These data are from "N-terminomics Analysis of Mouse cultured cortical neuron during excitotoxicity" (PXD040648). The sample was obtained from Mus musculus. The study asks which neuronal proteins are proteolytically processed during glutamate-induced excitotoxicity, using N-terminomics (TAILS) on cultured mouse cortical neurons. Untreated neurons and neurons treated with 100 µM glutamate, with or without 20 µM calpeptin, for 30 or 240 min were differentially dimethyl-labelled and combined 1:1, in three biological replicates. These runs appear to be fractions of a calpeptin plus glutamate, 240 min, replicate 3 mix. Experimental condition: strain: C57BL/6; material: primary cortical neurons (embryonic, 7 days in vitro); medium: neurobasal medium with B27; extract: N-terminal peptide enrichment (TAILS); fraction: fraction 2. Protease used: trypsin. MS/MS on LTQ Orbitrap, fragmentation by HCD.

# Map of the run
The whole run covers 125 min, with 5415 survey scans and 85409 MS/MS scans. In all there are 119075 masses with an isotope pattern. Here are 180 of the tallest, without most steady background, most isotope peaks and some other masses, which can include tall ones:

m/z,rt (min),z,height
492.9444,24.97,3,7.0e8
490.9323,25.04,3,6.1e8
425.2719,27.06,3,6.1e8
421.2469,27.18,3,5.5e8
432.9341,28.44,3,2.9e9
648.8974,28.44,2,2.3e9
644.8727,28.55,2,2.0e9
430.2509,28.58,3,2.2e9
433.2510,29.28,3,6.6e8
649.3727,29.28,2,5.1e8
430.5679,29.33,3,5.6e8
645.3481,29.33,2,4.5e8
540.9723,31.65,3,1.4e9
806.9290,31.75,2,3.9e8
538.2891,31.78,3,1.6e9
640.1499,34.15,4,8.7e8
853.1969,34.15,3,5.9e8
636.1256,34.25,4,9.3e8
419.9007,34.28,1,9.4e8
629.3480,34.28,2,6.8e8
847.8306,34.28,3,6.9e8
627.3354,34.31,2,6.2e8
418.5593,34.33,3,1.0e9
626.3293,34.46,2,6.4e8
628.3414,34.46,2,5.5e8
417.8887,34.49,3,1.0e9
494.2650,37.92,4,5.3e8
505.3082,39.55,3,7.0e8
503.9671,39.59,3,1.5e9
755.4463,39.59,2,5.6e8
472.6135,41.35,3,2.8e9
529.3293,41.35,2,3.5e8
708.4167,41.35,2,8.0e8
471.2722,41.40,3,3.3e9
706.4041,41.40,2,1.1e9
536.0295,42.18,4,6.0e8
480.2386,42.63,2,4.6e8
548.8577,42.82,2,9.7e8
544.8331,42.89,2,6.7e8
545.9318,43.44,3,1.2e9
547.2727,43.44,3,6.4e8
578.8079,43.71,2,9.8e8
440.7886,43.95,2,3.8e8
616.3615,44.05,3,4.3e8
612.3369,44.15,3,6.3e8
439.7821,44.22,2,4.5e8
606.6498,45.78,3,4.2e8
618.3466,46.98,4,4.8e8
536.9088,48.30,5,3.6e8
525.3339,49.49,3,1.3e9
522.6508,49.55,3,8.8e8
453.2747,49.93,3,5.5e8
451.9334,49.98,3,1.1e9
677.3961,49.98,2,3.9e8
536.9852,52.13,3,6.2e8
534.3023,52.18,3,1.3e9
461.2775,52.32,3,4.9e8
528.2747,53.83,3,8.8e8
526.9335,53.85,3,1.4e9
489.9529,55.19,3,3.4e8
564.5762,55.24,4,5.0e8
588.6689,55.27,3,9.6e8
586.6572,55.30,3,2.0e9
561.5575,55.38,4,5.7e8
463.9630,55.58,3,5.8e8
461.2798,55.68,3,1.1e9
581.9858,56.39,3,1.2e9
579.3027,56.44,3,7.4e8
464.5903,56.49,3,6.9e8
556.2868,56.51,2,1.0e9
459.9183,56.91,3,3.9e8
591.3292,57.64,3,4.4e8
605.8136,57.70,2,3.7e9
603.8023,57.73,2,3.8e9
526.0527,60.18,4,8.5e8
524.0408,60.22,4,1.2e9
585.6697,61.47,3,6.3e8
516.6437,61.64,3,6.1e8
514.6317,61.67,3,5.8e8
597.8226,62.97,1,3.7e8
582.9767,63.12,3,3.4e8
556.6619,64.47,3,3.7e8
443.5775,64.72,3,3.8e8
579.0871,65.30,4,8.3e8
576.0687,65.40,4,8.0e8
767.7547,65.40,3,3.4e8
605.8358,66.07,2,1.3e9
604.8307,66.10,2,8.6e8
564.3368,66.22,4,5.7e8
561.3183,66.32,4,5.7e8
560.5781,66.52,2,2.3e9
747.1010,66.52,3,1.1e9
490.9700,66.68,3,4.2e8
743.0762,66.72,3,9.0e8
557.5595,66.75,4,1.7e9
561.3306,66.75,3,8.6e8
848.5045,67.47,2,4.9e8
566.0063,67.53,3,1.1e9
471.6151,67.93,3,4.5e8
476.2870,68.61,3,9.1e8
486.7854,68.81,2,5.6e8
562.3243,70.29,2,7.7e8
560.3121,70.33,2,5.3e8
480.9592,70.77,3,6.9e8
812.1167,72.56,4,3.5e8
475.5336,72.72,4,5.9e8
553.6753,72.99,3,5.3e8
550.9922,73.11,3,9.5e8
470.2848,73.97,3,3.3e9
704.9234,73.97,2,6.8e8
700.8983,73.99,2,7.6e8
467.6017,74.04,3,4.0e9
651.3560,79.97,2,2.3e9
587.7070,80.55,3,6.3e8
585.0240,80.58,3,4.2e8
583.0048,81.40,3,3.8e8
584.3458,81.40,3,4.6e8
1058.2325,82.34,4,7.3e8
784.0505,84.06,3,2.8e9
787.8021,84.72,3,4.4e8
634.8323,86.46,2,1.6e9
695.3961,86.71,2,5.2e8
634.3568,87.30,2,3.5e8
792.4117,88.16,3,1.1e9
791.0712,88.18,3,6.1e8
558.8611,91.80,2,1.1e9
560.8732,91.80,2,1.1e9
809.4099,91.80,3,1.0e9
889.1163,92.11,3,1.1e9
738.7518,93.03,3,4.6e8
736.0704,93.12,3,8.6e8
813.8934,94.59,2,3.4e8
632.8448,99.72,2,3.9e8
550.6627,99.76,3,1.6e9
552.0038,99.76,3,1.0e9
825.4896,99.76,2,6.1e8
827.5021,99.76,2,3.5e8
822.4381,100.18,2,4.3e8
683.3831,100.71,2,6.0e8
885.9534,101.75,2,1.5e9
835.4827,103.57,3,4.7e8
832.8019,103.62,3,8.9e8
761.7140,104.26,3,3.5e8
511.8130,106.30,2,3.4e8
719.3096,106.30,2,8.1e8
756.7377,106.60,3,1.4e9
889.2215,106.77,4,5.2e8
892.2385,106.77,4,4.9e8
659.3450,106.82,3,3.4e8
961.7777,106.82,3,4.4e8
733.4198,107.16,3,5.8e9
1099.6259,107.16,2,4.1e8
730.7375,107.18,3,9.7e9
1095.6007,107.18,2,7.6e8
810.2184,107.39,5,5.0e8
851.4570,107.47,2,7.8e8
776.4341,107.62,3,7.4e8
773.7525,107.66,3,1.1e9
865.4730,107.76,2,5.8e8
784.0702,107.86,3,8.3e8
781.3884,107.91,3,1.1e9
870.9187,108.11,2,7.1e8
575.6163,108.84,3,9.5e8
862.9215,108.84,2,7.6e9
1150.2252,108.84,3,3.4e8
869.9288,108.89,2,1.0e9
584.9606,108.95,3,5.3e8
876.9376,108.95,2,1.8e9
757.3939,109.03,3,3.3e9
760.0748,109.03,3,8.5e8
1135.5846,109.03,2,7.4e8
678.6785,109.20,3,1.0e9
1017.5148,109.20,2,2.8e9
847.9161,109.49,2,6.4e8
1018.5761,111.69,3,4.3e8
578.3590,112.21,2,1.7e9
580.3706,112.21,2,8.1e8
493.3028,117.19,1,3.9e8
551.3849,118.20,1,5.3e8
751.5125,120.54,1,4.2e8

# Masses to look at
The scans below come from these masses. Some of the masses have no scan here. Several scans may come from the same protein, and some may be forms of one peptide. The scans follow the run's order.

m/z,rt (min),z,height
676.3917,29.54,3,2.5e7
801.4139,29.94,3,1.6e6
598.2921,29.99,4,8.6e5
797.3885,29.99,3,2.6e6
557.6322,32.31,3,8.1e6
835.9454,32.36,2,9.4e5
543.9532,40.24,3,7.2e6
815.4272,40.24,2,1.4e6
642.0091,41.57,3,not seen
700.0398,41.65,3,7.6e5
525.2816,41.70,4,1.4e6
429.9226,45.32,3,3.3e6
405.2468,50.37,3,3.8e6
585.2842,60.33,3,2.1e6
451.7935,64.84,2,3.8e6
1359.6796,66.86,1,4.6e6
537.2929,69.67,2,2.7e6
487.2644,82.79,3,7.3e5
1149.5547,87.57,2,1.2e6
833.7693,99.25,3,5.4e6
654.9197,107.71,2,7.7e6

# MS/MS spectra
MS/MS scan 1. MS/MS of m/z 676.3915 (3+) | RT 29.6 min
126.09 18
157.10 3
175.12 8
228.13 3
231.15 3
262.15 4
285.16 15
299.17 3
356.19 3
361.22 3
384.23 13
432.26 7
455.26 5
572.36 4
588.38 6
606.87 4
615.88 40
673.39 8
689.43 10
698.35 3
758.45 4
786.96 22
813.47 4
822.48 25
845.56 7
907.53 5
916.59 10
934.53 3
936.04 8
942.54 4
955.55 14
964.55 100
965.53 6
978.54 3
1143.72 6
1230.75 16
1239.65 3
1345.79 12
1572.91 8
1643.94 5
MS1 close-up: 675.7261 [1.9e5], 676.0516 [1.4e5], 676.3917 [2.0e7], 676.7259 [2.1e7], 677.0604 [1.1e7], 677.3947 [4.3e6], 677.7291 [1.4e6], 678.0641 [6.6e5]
Top hit: GVVQQVK(me2)GHYRQAM(ox)LLK(me2)
Certainty: very low
Runners-up: GVVQQVK(me2)GHYR(me2)QAM(ox)LLK - very low
Source protein: Major centromere autoantigen B (Cenpb, P27790), if the peptide is right
Peak annotations (best match):
  822.48 y13^2
  384.23 b4
  936.04 y15^2
  1643.94 y13
  758.45 y12^2
  157.10 b2

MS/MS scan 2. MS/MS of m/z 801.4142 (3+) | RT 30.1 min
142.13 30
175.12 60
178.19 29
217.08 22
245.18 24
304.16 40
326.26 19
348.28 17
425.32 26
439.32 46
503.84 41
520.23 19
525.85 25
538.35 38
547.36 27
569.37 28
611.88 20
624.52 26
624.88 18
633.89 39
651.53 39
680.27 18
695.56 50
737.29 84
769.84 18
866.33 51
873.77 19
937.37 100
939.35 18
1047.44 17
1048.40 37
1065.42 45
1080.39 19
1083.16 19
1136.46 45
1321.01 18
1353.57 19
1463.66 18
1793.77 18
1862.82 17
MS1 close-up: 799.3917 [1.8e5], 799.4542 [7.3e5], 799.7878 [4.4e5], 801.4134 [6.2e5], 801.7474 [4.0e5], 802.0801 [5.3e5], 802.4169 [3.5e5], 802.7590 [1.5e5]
Top hit: (me2+4)-TK(me2+4)VK(me2+4)AAPEESEAQAEGC(cam)SEER
Certainty: high
Source protein: H/ACA ribonucleoprotein complex subunit 2 (Nhp2, Q9CRB2)
Peak annotations:
  937.37 y8
  737.29 y6
  175.12 y1
  866.33 y7
  695.56 b6
  1065.42 y9
  1136.46 y10
  304.16 y2
  633.89 b11^2
  1048.40 y9-NH3
  569.37 b10^2
  624.52 b5
  525.85 b9^2
  217.08 internal ES
  520.23 y4
  680.27 y5
  624.88 b11-H2O^2
  348.28 b6^2

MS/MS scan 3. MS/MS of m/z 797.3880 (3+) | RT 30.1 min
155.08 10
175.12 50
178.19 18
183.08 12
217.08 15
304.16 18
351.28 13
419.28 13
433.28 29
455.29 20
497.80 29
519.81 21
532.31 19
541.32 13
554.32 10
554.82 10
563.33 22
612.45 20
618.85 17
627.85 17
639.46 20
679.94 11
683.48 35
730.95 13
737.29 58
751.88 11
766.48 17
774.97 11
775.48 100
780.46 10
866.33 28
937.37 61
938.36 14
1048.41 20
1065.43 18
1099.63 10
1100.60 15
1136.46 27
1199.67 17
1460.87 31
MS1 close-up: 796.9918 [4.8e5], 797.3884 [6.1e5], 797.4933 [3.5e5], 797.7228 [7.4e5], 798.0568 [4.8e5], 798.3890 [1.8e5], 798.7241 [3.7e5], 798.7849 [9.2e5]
Compared with scan 2, this peptide measures about 12.08 Da lighter. The peaks in common include scan 2's y1, y2, y6, y7, y8, y9 and y10. Moved by the same mass, divided by the ion's charge: that scan's b5 to 612.45, b6 to 683.48, b9^2 to 519.81, b10^2 to 563.33, b11^2 to 627.85.
Top hit: (me2)-TK(me2)VK(me2)AAPEESEAQAEGC(cam)SEER
Certainty: high
Source protein: H/ACA ribonucleoprotein complex subunit 2 (Nhp2, Q9CRB2)
Peak annotations:
  937.37 y8
  737.29 y6
  175.12 y1
  683.48 b6
  866.33 y7
  1136.46 y10
  563.33 b10^2
  519.81 b9^2
  455.29 b8^2
  1048.41 y9-NH3
  612.45 b5
  1065.43 y9
  304.16 y2
  627.85 b11^2
  618.85 b11-H2O^2
  217.08 internal ES
  554.82 b10-H2O^2 M+1
  554.32 b10-H2O^2

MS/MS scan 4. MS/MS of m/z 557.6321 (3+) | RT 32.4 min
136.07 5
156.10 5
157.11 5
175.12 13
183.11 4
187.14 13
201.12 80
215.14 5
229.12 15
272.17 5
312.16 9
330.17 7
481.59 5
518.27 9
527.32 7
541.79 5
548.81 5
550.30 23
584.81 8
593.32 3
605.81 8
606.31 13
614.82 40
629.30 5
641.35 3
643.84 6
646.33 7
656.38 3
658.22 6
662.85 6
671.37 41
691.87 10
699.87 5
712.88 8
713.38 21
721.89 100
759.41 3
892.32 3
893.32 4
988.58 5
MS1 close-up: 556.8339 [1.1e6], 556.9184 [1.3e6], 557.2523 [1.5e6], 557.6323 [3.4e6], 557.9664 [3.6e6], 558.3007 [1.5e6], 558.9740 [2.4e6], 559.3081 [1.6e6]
Top hit: DITLEASRENNK(me2)PR
Certainty: high
Source protein: Serine/threonine-protein phosphatase 2A 55 kDa regulatory subunit B alpha isoform (Ppp2r2a, Q6P1F6)
Peak annotations:
  721.89 y12^2
  201.12 a2
  671.37 y11^2
  614.82 y10^2
  550.30 y9^2
  713.38 y12-NH3^2
  229.12 b2
  606.31 y10-NH3^2
  187.14 internal IT-CO
  175.12 y1
  312.16 b3-H2O
  605.81 y10-H2O^2
  712.88 y12-H2O^2
  330.17 b3
  662.85 y11-NH3^2
  481.59 y12^3
  541.79 y9-NH3^2
  215.14 internal IT
  157.11 y1-H2O
  272.17 y2
  656.38 y5

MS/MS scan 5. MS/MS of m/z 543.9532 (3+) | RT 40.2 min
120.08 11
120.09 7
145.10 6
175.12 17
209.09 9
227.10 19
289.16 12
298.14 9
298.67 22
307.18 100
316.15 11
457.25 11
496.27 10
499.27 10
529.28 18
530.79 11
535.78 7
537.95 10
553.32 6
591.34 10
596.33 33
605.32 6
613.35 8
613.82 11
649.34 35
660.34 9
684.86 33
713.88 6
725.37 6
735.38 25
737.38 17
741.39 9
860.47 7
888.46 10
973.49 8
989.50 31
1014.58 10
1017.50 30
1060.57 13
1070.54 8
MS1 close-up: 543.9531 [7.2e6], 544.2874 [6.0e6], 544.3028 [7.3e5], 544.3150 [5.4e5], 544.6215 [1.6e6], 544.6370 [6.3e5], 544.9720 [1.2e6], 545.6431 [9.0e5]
Top hit: (ac)-TTAARPTFEPARGGR
Certainty: high
Source protein: Spliceosome-associated protein CWC15 homolog (Cwc15, Q9JHS9)
Peak annotations:
  307.18 y6^2
  649.34 y12-NH3^2
  684.86 y13-NH3^2
  596.33 y6-NH3
  989.50 a9
  1017.50 b9
  735.38 y14-NH3^2
  298.67 y6-NH3^2
  227.10 b2-H2O
  175.12 y1
  289.16 y3
  316.15 b3
  613.82 y11-NH3^2
  120.08 imm F
  537.95 parent-H2O^3
  496.27 y14^3
  499.27 y5-NH3
  888.46 b8
  741.39 b7
  298.14 b3-H2O
  613.35 y6
  1070.54 y10-NH3
  973.49 y9-NH3
  535.78 y10-NH3^2
  860.47 a8
  725.37 y7-NH3

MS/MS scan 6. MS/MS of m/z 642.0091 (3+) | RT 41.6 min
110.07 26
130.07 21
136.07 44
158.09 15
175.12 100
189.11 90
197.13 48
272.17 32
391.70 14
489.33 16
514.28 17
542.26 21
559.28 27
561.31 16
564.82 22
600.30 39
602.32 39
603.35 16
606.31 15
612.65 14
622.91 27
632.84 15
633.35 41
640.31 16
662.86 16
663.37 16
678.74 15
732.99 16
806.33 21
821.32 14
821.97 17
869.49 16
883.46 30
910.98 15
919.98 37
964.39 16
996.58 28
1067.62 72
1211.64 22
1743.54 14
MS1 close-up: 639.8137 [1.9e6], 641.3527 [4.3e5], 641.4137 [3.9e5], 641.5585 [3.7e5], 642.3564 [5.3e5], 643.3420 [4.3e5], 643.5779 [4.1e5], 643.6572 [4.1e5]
Top hit: (me2)-GK(me2)GEGDLSQLSK(me2)QYSSR
Certainty: low
Source protein: Spliceosome-associated protein CWC15 homolog (Cwc15, Q9JHS9), if the peptide is right
Peak annotations:
  175.12 y1
  136.07 imm Y
  600.30 b6
  919.98 y16^2
  883.46 y7
  1211.64 y10
  663.37 y11^2 M+1
  640.31 y5
  662.86 y11^2
  606.31 y10^2
  910.98 y16-H2O^2
  158.09 y1-NH3
  391.70 b8-H2O^2

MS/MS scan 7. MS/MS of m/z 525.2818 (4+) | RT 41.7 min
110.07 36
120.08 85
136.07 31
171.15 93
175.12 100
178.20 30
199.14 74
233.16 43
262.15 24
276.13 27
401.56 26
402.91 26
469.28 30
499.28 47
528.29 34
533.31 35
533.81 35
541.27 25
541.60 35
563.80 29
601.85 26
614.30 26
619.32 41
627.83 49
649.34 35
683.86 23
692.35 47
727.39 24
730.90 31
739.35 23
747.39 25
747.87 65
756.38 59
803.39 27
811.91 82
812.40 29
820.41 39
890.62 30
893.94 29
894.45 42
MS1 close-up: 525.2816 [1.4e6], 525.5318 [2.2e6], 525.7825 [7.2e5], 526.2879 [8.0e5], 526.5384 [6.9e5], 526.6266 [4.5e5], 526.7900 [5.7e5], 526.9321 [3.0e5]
Top hit: VVIFQQEQENK(me2)IQSHSR
Certainty: high
Source protein: Serine/threonine-protein phosphatase 2A 55 kDa regulatory subunit B alpha isoform (Ppp2r2a, Q6P1F6)
Peak annotations:
  175.12 y1
  171.15 a2
  120.08 imm F
  811.91 y13-NH3^2
  199.14 b2
  747.87 y12-NH3^2
  756.38 y12^2
  627.83 y10^2
  692.35 y11^2
  499.28 y8^2
  894.45 y14^2 M+1
  619.32 y10-NH3^2
  820.41 y13^2
  110.07 imm H
  563.80 y9^2
  893.94 y14^2
  276.13 internal FQ
  614.30 y5
  747.39 y12-H2O^2
  262.15 y2
  727.39 y6

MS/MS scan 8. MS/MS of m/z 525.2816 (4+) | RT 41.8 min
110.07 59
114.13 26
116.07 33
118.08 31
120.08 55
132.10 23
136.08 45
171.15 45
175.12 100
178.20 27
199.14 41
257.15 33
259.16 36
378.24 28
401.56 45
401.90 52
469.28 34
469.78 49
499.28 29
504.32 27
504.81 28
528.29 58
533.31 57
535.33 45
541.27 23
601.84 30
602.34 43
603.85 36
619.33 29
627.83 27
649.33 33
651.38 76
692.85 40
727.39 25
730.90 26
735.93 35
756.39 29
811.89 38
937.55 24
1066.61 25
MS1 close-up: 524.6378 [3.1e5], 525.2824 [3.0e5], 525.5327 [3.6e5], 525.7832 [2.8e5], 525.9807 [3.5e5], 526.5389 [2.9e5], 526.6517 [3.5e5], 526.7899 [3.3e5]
Top hit: VVIFQQEQENK(me2)IQSHSR
Certainty: low
Source protein: Serine/threonine-protein phosphatase 2A 55 kDa regulatory subunit B alpha isoform (Ppp2r2a, Q6P1F6), if the peptide is right
Peak annotations:
  175.12 y1
  110.07 imm H
  120.08 imm F
  171.15 a2
  199.14 b2
  811.89 y13-NH3^2
  619.33 y10-NH3^2
  499.28 y8^2
  756.39 y12^2
  627.83 y10^2
  727.39 y6

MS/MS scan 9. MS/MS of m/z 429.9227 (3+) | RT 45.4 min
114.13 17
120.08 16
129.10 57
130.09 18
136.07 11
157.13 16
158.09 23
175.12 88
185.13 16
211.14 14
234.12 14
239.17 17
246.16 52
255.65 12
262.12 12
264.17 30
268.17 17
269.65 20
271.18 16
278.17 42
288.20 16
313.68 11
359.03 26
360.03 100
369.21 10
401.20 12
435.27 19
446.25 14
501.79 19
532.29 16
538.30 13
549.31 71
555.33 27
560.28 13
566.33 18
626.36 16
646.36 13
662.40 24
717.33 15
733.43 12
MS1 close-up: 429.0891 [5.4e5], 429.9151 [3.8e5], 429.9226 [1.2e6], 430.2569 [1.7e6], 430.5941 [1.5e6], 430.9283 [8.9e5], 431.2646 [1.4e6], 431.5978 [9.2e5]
Top hit: (me2)-QK(me2)NQAINFLR
Certainty: high
Source protein: Charged multivesicular body protein 1B2 (Chmp1b2, Q9CQD4)
Peak annotations:
  175.12 y1
  549.31 y4
  129.10 a1
  278.17 b4^2
  555.33 b4
  662.40 y5
  158.09 y1-NH3
  269.65 b4-NH3^2
  435.27 y3
  566.33 y9^2
  120.08 imm F
  626.36 b5
  271.18 y2-NH3
  532.29 y4-NH3
  157.13 internal AI-CO
  185.13 internal AI
  288.20 y2
  234.12 internal NF-CO
  538.30 b4-NH3
  262.12 internal NF
  733.43 y6
  313.68 b5^2

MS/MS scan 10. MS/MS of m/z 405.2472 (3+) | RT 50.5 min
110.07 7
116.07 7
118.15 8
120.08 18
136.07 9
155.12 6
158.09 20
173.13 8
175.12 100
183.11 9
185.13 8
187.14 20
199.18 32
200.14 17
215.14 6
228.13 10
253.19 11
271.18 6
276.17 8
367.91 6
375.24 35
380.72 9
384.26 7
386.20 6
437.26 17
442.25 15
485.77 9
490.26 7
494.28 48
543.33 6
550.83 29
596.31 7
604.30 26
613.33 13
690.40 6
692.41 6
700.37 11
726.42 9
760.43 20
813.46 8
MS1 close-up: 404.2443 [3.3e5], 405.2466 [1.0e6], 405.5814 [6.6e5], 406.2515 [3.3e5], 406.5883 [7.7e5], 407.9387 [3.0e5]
Top hit: LLNLK(me2)NDSLR
Certainty: high
Source protein: Translin (Tsn, Q62348)
Peak annotations:
  175.12 y1
  494.28 y8^2
  375.24 y3
  199.18 a2
  550.83 y9^2
  604.30 y5
  158.09 y1-NH3
  760.43 y6
  200.14 internal LN-CO
  437.26 y7^2
  228.13 internal LN
  485.77 y8-NH3^2
  380.72 y6^2
  490.26 y4
  384.26 internal NLK(me2)
  386.20 internal K(me2)ND
  271.18 y2-NH3

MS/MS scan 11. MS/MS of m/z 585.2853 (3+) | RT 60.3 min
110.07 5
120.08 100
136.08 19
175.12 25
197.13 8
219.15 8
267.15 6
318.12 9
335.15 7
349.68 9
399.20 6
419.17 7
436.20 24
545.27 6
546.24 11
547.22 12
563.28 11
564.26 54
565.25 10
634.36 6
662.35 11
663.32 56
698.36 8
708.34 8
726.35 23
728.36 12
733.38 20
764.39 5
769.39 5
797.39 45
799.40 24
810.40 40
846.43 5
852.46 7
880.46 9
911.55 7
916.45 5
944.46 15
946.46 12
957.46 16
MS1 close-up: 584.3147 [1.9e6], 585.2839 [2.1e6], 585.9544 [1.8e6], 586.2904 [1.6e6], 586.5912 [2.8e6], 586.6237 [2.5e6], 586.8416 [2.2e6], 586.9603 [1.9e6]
Top hit: (me2)-GK(me2)M(ox)SSYAFFVQTC(cam)R
Certainty: high
Source protein: High mobility group protein B1 (Hmgb1, P63158) (or a close relative)
Peak annotations:
  120.08 imm F
  663.32 y5
  564.26 y4
  797.39 b7
  810.40 y6
  175.12 y1
  436.20 y3
  726.35 b6
  136.08 imm Y
  957.46 y7
  944.46 b8
  563.28 b5
  662.35 b6-CH4SO
  546.24 y4-H2O
  318.12 y2-NH3
  880.46 b8-CH4SO
  708.34 b6-H2O
  335.15 y2
  419.17 y3-NH3
  545.27 b5-H2O
  399.20 b7^2
  769.39 a7

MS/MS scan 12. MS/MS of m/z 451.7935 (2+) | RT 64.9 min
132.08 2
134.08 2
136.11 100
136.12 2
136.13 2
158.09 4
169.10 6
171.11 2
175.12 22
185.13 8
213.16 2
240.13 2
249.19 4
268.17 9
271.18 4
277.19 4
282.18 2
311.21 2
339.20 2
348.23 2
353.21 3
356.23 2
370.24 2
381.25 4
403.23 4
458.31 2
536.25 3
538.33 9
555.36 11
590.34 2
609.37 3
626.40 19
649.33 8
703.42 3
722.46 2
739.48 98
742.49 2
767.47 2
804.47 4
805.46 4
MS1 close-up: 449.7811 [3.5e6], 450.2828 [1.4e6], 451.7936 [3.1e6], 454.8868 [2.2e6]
Top hit: (me2+4)-MIAPAVLR
Certainty: high
Source protein: Cytochrome c oxidase assembly protein COX16 homolog, mitochondrial (Cox16, Q9CR63)
Peak annotations:
  136.11 a1
  739.48 y7
  175.12 y1
  626.40 y6
  555.36 y5
  268.17 internal PAV
  538.33 y5-NH3
  185.13 internal IA
  169.10 internal AP
  158.09 y1-NH3
  249.19 a2
  271.18 y2-NH3
  277.19 b2
  609.37 y6-NH3
  348.23 b3
  370.24 y7^2
  339.20 internal APAV
  171.11 internal AV
  458.31 y4
  282.18 internal IAP
  722.46 y7-NH3
  240.13 internal APA
  213.16 internal VL

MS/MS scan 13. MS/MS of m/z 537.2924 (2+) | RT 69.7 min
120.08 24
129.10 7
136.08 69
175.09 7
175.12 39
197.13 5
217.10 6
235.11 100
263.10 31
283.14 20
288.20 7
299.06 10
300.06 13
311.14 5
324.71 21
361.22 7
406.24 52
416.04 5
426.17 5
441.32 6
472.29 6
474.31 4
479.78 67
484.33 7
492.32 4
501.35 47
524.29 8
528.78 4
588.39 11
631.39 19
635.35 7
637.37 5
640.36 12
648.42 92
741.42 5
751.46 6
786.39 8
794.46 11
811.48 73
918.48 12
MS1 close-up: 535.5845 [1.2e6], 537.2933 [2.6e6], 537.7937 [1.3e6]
Top hit: DFYFGK(me2)LR
Certainty: high
Source protein: Microtubule-associated protein RP/EB family member 1 (Mapre1, Q61166) (or a close relative)
Peak annotations:
  235.11 a2
  648.42 y5
  811.48 y6
  136.08 imm Y
  479.78 y7^2
  406.24 y6^2
  501.35 y4
  175.12 y1
  263.10 b2
  120.08 imm F
  324.71 y5^2
  283.14 internal FY-CO
  631.39 y5-NH3
  794.46 y6-NH3
  524.29 internal YFGK(me2)
  786.39 b6
  361.22 internal FGK(me2)
  484.33 y4-NH3
  288.20 y2
  311.14 internal FY
  426.17 b3
  528.78 parent-NH3^2
  474.31 internal FGK(me2)L

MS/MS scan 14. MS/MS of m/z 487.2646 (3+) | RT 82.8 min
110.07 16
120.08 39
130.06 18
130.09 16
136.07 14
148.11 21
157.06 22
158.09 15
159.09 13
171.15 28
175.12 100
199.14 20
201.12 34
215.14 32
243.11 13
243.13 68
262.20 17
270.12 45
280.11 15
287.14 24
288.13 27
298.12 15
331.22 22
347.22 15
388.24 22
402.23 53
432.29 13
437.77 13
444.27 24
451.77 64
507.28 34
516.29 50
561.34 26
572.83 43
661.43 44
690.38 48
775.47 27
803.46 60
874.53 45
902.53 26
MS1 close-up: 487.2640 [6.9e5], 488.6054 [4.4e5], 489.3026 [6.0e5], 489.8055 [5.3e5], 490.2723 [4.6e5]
Top hit: EWLEVLEETK(me2)R
Certainty: high
Source protein: Exocyst complex component 8 (Exoc8, Q6PGF7)
Peak annotations:
  175.12 y1
  243.13 internal LE
  451.77 y7^2
  803.46 y6
  402.23 y6^2
  516.29 y8^2
  690.38 y5
  572.83 y9^2
  507.28 y8-H2O^2
  215.14 internal LE-CO
  288.13 a2
  561.34 y4
  902.53 y7
  158.09 y1-NH3
  298.12 b2-H2O
  159.09 imm W
  432.29 y3

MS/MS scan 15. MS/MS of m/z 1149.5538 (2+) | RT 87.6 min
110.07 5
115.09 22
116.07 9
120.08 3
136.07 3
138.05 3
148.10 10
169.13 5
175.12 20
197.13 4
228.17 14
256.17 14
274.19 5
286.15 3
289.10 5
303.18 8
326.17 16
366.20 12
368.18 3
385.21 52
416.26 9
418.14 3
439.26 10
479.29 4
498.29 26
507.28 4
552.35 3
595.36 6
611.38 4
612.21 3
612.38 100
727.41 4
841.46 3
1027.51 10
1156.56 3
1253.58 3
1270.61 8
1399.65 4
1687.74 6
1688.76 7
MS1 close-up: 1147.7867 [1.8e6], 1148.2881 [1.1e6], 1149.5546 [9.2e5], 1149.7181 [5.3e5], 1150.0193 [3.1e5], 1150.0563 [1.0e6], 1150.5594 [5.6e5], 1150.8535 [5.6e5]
Top hit: (me2)-NIELIC(cam)QENEGENDPVLQR
Certainty: high
Source protein: Microtubule-associated protein RP/EB family member 1 (Mapre1, Q61166)
Peak annotations:
  612.38 y5
  385.21 b3
  498.29 b4
  115.09 a1
  175.12 y1
  228.17 a2
  256.17 b2
  1027.51 y9
  416.26 y3
  1270.61 y11
  303.18 y2
  1688.76 y14 M+1
  595.36 y5-NH3
  1687.74 y14
  169.13 internal PV-CO
  289.10 internal C(cam)Q
  197.13 internal PV
  1399.65 y12
  727.41 y6
  611.38 b5
  841.46 y7
  368.18 b3-NH3
  1156.56 y10
  286.15 y2-NH3
  1253.58 b10-H2O
  418.14 internal C(cam)QE

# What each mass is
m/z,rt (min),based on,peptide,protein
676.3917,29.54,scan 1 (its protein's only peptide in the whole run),GVVQQVK(me2)GHYRQAM(ox)LLK(me2) (only a guess),"Cenpb, if the peptide is right (rests on one peptide)"
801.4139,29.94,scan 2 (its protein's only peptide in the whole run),(me2+4)-TK(me2+4)VK(me2+4)AAPEESEAQAEGC(cam)SEER,Nhp2 (rests on one peptide)
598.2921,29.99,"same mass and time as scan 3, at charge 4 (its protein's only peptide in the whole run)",(me2)-TK(me2)VK(me2)AAPEESEAQAEGC(cam)SEER,Nhp2 (rests on one peptide)
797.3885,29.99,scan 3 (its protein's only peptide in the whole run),(me2)-TK(me2)VK(me2)AAPEESEAQAEGC(cam)SEER,Nhp2 (rests on one peptide)
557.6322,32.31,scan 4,DITLEASRENNK(me2)PR,Ppp2r2a
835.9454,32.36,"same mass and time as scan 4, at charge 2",DITLEASRENNK(me2)PR,Ppp2r2a
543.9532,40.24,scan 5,(ac)-TTAARPTFEPARGGR,Cwc15
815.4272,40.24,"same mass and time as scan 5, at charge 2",(ac)-TTAARPTFEPARGGR,Cwc15
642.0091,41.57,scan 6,(me2)-GK(me2)GEGDLSQLSK(me2)QYSSR (only a guess),"Cwc15, if the peptide is right"
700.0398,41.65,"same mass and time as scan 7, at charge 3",VVIFQQEQENK(me2)IQSHSR,Ppp2r2a
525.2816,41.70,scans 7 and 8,VVIFQQEQENK(me2)IQSHSR,Ppp2r2a
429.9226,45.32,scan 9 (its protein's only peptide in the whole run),(me2)-QK(me2)NQAINFLR,Chmp1b2 (rests on one peptide)
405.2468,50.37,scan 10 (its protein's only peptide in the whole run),LLNLK(me2)NDSLR,Tsn (rests on one peptide)
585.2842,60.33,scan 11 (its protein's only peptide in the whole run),(me2)-GK(me2)M(ox)SSYAFFVQTC(cam)R,Hmgb1 (or a close relative) (rests on one peptide)
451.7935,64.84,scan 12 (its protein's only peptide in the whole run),(me2+4)-MIAPAVLR,Cox16 (rests on one peptide)
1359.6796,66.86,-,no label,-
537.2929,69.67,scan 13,DFYFGK(me2)LR,Mapre1 (or a close relative)
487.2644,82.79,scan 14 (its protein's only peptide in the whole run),EWLEVLEETK(me2)R,Exoc8 (rests on one peptide)
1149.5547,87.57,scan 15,(me2)-NIELIC(cam)QENEGENDPVLQR,Mapre1
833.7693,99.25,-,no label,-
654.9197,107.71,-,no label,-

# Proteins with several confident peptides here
- Scans 4 and 7: 2 peptides of Serine/threonine-protein phosphatase 2A 55 kDa regulatory subunit B alpha isoform (Ppp2r2a, Q6P1F6). These scans cover residues 52-68 and 376-389 of its 447 residues. Scan 8 may belong here too.
- Scans 13 and 15: 2 peptides of Microtubule-associated protein RP/EB family member 1 (Mapre1, Q61166). These scans cover residues 215-241 of its 268 residues. 1 of the peptides could also come from a close relative.